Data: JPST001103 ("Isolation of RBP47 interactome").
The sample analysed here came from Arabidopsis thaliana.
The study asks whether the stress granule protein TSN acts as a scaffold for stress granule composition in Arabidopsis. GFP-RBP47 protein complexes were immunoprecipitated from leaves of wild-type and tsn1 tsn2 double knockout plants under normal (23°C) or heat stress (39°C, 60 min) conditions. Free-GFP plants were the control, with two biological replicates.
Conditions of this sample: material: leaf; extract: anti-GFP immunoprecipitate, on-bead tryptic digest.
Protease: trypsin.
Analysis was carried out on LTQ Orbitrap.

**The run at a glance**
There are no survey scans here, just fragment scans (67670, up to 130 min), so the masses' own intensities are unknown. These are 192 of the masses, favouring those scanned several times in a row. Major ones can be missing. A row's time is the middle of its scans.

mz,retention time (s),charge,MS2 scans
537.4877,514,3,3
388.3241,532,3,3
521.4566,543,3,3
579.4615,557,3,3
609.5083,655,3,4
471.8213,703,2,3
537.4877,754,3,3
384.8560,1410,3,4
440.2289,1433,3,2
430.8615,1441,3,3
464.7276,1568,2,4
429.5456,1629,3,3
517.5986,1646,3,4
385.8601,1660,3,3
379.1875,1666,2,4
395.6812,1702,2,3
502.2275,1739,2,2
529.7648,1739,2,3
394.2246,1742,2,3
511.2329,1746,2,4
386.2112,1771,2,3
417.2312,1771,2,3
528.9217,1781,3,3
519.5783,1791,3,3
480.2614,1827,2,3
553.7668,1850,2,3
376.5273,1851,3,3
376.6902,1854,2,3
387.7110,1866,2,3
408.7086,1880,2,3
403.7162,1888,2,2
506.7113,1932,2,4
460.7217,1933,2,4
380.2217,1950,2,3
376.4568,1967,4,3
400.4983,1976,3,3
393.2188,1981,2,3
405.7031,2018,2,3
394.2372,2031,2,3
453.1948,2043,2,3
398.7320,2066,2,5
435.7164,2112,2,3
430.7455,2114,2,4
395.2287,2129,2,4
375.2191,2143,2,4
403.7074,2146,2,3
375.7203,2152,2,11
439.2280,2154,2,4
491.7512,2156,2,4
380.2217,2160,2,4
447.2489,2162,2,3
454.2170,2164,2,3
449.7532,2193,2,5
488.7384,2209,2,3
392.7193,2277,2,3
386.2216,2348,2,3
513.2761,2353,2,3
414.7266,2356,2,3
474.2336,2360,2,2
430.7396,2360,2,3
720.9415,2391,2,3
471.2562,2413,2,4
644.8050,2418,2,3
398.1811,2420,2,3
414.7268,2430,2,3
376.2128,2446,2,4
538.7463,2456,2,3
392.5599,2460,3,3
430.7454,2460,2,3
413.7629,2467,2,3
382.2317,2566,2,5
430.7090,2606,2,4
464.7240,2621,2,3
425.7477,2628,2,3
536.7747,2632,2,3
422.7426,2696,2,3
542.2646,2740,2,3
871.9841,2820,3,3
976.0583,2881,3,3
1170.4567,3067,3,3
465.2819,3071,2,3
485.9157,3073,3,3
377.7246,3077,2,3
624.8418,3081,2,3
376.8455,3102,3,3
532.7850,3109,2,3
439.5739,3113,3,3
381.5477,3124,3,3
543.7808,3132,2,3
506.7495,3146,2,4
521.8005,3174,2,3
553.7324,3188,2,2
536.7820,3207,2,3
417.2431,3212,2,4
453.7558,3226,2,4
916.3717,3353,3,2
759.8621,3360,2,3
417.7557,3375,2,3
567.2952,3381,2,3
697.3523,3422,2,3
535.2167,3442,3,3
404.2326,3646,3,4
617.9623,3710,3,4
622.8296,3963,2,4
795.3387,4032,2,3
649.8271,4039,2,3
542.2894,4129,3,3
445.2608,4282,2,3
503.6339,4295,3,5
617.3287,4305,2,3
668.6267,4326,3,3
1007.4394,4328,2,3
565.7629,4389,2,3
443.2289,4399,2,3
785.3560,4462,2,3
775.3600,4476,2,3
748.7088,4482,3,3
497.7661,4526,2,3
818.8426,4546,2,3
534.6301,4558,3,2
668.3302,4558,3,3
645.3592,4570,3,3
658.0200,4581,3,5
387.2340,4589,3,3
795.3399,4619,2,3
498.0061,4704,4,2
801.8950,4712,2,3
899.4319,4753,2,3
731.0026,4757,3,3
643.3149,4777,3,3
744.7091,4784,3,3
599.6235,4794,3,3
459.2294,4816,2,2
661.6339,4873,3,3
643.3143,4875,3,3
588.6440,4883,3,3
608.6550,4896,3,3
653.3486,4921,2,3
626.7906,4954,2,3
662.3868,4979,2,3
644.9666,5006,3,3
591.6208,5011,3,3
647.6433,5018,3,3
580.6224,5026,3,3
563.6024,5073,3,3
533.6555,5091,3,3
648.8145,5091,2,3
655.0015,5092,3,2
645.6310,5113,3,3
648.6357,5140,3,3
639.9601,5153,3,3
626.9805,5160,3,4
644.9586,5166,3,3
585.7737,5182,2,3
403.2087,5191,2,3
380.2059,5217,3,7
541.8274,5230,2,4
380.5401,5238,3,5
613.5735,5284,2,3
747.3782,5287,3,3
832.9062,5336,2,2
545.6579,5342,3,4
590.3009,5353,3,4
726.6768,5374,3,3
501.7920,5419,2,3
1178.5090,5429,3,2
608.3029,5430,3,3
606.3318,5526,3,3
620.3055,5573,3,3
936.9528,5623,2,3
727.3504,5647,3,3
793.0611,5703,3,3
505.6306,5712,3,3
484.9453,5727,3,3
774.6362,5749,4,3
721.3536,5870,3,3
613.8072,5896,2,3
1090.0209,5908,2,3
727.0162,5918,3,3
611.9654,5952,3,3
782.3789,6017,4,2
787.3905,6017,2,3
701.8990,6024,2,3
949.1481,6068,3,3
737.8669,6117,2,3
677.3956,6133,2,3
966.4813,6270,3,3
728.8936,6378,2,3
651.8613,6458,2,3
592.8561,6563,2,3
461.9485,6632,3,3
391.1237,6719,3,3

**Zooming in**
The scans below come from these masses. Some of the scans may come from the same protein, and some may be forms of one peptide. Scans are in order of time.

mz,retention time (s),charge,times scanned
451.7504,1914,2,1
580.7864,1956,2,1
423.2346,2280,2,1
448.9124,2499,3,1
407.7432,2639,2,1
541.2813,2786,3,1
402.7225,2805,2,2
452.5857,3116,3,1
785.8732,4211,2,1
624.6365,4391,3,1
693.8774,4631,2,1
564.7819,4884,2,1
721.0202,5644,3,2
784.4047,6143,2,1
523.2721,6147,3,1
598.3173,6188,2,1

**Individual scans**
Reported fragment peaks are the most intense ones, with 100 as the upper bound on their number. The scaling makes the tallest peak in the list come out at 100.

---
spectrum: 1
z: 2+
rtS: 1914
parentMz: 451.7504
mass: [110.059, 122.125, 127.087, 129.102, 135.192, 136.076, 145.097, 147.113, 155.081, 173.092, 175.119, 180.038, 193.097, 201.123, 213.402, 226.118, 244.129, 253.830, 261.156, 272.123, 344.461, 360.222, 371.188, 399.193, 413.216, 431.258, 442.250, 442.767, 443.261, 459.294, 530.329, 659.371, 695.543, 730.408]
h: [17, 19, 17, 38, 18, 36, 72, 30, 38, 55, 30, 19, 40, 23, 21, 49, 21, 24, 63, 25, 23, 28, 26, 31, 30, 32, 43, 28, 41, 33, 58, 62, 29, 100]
Peptide: ATAEAVVNK
Chance of being right: 0.99
Source protein: argininosuccinate lyase (AT9943_LOCUS18841, A0A7G2F6K8)
Ions assigned: 129.102 [y1-H2O]; 145.097 [a2]; 147.113 [y1]; 155.081 [b2-H2O]; 173.092 [b2]; 226.118 [b3-H2O]; 244.129 [b3]; 261.156 [y2]; 272.123 [int. AEA]; 360.222 [y3]; 459.294 [y4]; 530.329 [y5]; 659.371 [y6]; 730.408 [y7]

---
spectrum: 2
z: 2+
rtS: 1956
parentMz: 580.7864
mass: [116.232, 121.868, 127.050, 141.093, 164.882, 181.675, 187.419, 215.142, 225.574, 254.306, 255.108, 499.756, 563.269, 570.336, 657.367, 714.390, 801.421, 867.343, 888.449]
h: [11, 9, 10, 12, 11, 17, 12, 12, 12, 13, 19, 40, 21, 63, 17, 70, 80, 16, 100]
Peptide: GSQSSGSPINAR
Chance of being right: 0.90
Source protein: Exocyst complex component SEC5A (SEC5A, Q8S3U9)
Ions assigned: 127.050 [b2-H2O]; 255.108 [b3-H2O]; 499.756 [y10-H2O^2+]; 570.336 [y5]; 657.367 [y6]; 714.390 [y7]; 801.421 [y8]; 888.449 [y9]

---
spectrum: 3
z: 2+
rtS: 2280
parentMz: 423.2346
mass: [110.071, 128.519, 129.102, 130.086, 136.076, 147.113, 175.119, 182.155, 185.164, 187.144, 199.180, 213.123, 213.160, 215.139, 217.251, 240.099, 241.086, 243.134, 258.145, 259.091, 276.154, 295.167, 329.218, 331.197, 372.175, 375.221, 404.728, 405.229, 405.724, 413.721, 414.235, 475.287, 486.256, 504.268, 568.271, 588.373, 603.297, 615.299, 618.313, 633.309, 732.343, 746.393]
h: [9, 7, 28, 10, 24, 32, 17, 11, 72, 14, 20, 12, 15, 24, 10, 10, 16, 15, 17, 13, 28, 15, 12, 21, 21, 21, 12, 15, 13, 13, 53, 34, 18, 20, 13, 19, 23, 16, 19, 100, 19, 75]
Peptide: VLEEVEK
Chance of being right: 0.99
Source protein: Exocyst complex component SEC5A (SEC5A, Q8S3U9) (or a close relative)
Ions assigned: 129.102 [y1-H2O]; 130.086 [y1-NH3]; 147.113 [y1]; 185.164 [a2]; 213.160 [b2]; 215.139 [int. LE-CO]; 243.134 [int. LE]; 258.145 [y2-H2O]; 259.091 [int. EE]; 276.154 [y2]; 372.175 [int. LEE]; 375.221 [y3]; 486.256 [y4-H2O]; 504.268 [y4]; 615.299 [y5-H2O]; 633.309 [y5]; 746.393 [y6]

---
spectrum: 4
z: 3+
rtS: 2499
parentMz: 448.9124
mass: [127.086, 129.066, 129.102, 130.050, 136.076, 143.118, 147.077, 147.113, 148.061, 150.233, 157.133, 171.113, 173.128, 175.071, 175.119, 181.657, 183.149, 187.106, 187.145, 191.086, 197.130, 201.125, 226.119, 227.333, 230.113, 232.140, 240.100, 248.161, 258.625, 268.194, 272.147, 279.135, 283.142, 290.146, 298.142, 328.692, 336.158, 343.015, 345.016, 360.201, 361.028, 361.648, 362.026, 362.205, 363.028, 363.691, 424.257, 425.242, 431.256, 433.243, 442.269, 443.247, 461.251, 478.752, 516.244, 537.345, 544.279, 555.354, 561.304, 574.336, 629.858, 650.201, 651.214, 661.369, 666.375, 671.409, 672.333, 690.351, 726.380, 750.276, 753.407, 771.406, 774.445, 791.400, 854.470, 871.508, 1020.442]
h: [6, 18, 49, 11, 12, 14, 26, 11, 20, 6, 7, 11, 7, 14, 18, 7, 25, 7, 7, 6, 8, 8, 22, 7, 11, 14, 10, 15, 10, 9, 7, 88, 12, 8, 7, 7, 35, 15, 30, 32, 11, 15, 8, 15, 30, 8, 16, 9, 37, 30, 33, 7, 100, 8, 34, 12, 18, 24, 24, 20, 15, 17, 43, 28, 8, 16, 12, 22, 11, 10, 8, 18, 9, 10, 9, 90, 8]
Peptide: SSGNKPLSITQGR
Chance of being right: 0.99
Source protein: DEK domain-containing chromatin-associated protein 1 (DEK1, Q9SMM8)
Ions assigned: 147.077 [a2]; 175.071 [b2]; 175.119 [y1]; 232.140 [y2]; 360.201 [y3]; 443.247 [prec-NH3^3+]; 461.251 [y4]; 574.336 [y5]; 661.369 [y6]; 753.407 [b8-H2O]; 771.406 [b8]; 774.445 [y7]; 854.470 [y8-NH3]; 871.508 [y8]

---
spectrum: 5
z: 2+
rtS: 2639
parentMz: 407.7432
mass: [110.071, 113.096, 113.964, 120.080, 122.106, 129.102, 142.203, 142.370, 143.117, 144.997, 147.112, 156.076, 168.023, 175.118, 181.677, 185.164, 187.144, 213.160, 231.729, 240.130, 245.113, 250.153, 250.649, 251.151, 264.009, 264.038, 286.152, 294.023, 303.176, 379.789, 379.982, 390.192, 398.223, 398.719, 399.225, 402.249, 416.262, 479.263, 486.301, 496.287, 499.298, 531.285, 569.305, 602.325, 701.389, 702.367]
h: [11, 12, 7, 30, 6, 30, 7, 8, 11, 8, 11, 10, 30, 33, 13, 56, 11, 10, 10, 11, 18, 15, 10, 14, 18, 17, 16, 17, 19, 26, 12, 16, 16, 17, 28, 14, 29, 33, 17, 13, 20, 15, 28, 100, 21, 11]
Peptide: LVADIQR
Chance of being right: 0.99
Source protein: Mediator of RNA polymerase II transcription subunit 14 (MED14, Q9SR02)
Ions assigned: 175.118 [y1]; 185.164 [a2]; 213.160 [b2]; 286.152 [y2-NH3]; 303.176 [y2]; 399.225 [b4]; 416.262 [y3]; 531.285 [y4]; 602.325 [y5]; 701.389 [y6]

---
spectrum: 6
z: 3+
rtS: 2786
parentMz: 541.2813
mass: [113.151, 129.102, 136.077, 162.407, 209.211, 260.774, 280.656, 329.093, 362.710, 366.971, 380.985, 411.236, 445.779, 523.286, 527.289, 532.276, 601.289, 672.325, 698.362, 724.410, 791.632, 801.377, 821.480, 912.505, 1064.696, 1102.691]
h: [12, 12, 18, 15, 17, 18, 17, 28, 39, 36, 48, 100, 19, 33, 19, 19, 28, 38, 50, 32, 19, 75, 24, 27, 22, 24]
Peptide: SREEVAEPPQVQPR
Chance of being right: 0.90
Source protein: DDRGK domain-containing protein 1 (At4g27120, Q94C53)
Ions assigned: 362.710 [y6^2+]; 411.236 [y7^2+]; 601.289 [b5]; 672.325 [b6]; 724.410 [y6]; 801.377 [b7]

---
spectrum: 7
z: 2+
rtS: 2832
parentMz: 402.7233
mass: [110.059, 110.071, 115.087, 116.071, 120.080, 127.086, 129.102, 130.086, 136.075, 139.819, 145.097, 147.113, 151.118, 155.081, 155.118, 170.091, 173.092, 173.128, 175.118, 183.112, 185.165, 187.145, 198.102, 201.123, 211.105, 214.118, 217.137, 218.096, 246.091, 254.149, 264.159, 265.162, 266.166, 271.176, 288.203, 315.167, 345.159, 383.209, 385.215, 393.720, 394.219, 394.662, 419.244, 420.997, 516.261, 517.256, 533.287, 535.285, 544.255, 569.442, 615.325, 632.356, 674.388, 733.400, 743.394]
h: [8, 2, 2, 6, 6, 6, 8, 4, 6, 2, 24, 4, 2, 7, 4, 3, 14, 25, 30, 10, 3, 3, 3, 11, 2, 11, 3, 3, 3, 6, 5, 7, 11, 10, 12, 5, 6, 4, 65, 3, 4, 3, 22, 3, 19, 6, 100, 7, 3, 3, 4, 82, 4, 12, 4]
Peptide: ATVNMLR
Chance of being right: 0.99
Source protein: Large ribosomal subunit protein uL30x (RPL7C, P60039)
Ions assigned: 145.097 [a2]; 155.081 [b2-H2O]; 173.092 [b2]; 173.128 [int. TV-CO]; 175.118 [y1]; 183.112 [int. TV-H2O]; 201.123 [int. TV]; 214.118 [int. VN]; 218.096 [int. NM-CO]; 246.091 [int. NM]; 254.149 [b3-H2O]; 271.176 [y2-NH3]; 288.203 [y2]; 315.167 [int. TVN]; 345.159 [int. VNM]; 393.720 [prec-H2O^2+]; 419.244 [y3]; 516.261 [y4-NH3]; 533.287 [y4]; 615.325 [y5-NH3]; 632.356 [y5]; 733.400 [y6]

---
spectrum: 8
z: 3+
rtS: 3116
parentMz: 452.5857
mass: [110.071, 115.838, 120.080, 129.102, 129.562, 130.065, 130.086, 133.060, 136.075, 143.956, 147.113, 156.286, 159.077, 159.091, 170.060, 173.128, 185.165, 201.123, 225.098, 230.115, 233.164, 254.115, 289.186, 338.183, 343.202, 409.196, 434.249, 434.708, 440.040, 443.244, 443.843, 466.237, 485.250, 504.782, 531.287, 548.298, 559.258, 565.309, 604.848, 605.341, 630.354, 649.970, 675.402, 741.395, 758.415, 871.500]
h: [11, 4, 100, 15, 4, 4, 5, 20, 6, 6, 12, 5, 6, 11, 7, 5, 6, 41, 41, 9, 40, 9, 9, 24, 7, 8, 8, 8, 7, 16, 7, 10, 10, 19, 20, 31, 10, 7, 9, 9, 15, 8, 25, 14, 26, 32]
Peptide: FISHIQVNQAAK
Chance of being right: 0.99
Source protein: Large ribosomal subunit protein uL22y (RPL17B, P51413) (or a close relative)
Ions assigned: 110.071 [immonium H]; 120.080 [immonium F]; 129.102 [y1-H2O]; 130.086 [y1-NH3]; 147.113 [y1]; 201.123 [y2-NH3]; 225.098 [int. SH]; 233.164 [a2]; 289.186 [y3]; 338.183 [int. ISH]; 466.237 [int. SHIQ]; 485.250 [b4]; 504.782 [y9^2+]; 531.287 [y5]; 548.298 [y10^2+]; 630.354 [y6]; 758.415 [y7]; 871.500 [y8]

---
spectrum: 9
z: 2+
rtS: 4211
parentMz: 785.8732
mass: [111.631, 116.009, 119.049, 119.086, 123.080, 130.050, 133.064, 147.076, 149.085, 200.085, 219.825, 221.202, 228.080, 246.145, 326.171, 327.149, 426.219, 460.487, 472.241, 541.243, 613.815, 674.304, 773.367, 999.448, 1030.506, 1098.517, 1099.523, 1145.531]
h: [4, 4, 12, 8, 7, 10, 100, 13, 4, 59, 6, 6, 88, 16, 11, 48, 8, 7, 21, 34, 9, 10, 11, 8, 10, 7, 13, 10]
Peptide: unknown

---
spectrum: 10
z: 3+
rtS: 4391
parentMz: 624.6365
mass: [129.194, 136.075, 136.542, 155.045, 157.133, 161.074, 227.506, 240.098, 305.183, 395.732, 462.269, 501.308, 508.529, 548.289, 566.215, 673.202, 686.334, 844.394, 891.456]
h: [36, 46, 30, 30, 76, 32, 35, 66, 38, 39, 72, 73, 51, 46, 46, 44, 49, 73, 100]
Peptide: AIGMQVEDHQFDPVASK
Chance of being right: 0.90
Source protein: Glutathione S-transferase F2 (GSTF2, P46422)
Ions assigned: 157.133 [a2]; 305.183 [y3]; 501.308 [y5]; 686.334 [y12^2+]; 844.394 [b8]; 891.456 [y8]

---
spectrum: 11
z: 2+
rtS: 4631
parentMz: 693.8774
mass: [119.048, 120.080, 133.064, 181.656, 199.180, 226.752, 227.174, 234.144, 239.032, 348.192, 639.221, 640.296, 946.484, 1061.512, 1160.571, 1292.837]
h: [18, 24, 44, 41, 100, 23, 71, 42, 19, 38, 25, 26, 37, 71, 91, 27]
Peptide: ILVDENEILNSK
Chance of being right: 0.90
Source protein: Interactor of constitutive active ROPs 2, chloroplastic (ICR2, Q9ZQC5)
Ions assigned: 199.180 [a2]; 227.174 [b2]; 234.144 [y2]; 348.192 [y3]; 946.484 [y8]; 1061.512 [y9]; 1160.571 [y10]

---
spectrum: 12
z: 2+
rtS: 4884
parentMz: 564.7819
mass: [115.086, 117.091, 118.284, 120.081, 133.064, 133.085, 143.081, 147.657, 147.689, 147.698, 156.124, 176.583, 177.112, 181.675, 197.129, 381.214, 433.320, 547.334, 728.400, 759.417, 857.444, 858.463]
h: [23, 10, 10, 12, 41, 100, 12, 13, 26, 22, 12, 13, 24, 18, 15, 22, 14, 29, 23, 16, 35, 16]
Peptide: AAEESFLSFK
Chance of being right: 0.90
Source protein: Mediator of RNA polymerase II transcription subunit 14 (MED14, Q9SR02)
Ions assigned: 115.086 [a2]; 120.081 [immonium F]; 143.081 [b2]; 381.214 [y3]; 728.400 [y6]; 857.444 [y7]

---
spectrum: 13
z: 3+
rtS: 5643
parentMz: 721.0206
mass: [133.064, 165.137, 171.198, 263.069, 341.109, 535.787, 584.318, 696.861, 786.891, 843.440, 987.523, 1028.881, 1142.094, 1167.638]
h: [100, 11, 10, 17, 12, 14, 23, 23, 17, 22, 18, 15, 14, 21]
Peptide: DM[Oxidation]NVLYQNPHEAQLLFGR
Chance of being right: 0.90
Source protein: DEAD-box ATP-dependent RNA helicase 21 (RH21, P93008)
Ions assigned: 263.069 [b2]; 535.787 [y9^2+]; 584.318 [y10^2+]; 696.861 [y12-NH3^2+]; 786.891 [y13^2+]; 843.440 [y14^2+]; 1167.638 [y10]

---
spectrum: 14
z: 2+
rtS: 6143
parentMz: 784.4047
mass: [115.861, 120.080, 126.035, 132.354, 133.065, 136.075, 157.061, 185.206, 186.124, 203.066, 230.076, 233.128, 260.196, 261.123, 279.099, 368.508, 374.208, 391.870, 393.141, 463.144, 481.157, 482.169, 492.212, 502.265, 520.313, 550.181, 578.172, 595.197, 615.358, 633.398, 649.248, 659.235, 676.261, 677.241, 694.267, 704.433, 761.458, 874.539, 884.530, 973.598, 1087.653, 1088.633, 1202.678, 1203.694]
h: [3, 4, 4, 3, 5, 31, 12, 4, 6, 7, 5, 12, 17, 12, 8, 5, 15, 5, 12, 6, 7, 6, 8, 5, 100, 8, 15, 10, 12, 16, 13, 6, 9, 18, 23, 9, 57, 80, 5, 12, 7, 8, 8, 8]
Peptide: SDYDNVIGALPYLK
Chance of being right: 0.99
Source protein: Large ribosomal subunit protein bL35c (RPL35, Q8VZ55)
Ions assigned: 136.075 [immonium Y]; 203.066 [b2]; 230.076 [int. DN]; 233.128 [int. PY-CO]; 260.196 [y2]; 261.123 [int. PY]; 279.099 [int. DY]; 374.208 [int. LPY]; 393.141 [int. YDN]; 463.144 [b4-H2O]; 481.157 [b4]; 492.212 [int. YDNV]; 520.313 [y4]; 578.172 [b5-NH3]; 595.197 [b5]; 633.398 [y5]; 676.261 [b6-H2O]; 677.241 [b6-NH3]; 694.267 [b6]; 704.433 [y6]; 761.458 [y7]; 874.539 [y8]; 1087.653 [y10]; 1202.678 [y11]

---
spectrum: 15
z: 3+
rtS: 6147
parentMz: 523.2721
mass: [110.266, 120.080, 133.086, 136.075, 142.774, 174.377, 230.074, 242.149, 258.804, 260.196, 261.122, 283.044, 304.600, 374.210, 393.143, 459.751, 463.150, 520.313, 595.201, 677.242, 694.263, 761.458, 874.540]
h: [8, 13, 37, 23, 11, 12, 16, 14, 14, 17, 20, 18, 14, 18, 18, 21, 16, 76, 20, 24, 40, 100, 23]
The same neutral mass as scan 14, in a different charge state and at about the same time. Shared peaks include scan 14's b5, b6, y2, y4, y7 and y8.
Peptide: SDYDNVIGALPYLK
Chance of being right: 0.90
Source protein: Large ribosomal subunit protein bL35c (RPL35, Q8VZ55)
Ions assigned: 136.075 [immonium Y]; 242.149 [int. IGA]; 260.196 [y2]; 261.122 [int. PY]; 374.210 [int. LPY]; 393.143 [int. YDN]; 463.150 [b4-H2O]; 520.313 [y4]; 595.201 [b5]; 677.242 [b6-NH3]; 694.263 [b6]; 761.458 [y7]; 874.540 [y8]

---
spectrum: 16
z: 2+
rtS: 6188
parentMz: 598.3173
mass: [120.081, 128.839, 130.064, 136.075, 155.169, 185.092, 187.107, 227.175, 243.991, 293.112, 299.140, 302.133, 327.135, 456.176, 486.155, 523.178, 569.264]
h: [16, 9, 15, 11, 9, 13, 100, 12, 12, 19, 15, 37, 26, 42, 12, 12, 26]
Peptide: YYEIILVDPA
Chance of being right: 0.99
Source protein: Large ribosomal subunit protein eL15z (RPL15A, O23515) (or a close relative)
Ions assigned: 136.075 [immonium Y]; 187.107 [y2]; 227.175 [int. II]; 293.112 [int. YE]; 299.140 [a2]; 302.133 [y3]; 327.135 [b2]; 456.176 [b3]; 569.264 [b4]

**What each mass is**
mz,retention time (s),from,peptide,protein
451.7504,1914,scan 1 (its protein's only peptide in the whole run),ATAEAVVNK,argininosuccinate lyase (A0A7G2F6K8) (rests on one peptide)
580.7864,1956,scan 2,GSQSSGSPINAR,SEC5A
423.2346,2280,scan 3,VLEEVEK,SEC5A (or a close relative)
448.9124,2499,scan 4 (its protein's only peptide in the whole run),SSGNKPLSITQGR,DEK1 (rests on one peptide)
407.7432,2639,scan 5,LVADIQR,MED14
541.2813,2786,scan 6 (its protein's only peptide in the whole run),SREEVAEPPQVQPR,At4g27120 (rests on one peptide)
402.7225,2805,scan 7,ATVNMLR,RPL7C
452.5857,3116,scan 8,FISHIQVNQAAK,RPL17B (or a close relative)
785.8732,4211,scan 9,unknown,-
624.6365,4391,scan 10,AIGMQVEDHQFDPVASK,GSTF2
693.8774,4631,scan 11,ILVDENEILNSK,ICR2
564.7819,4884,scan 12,AAEESFLSFK,MED14
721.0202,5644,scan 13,DM[Oxidation]NVLYQNPHEAQLLFGR,RH21
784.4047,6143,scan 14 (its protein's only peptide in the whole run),SDYDNVIGALPYLK,RPL35 (rests on one peptide)
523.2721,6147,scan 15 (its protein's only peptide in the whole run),SDYDNVIGALPYLK,RPL35 (rests on one peptide)
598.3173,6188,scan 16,YYEIILVDPA,RPL15A (or a close relative)

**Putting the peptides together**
- Scans 2 and 3: 2 peptides of Exocyst complex component SEC5A (SEC5A, Q8S3U9). These scans cover residues 390-396 and 1075-1086 of its 1090 residues. 1 of the peptides could also come from a close relative.
- Scans 5 and 12: 2 peptides of Mediator of RNA polymerase II transcription subunit 14 (MED14, Q9SR02). These scans cover residues 18-27 and 990-996 of its 1703 residues.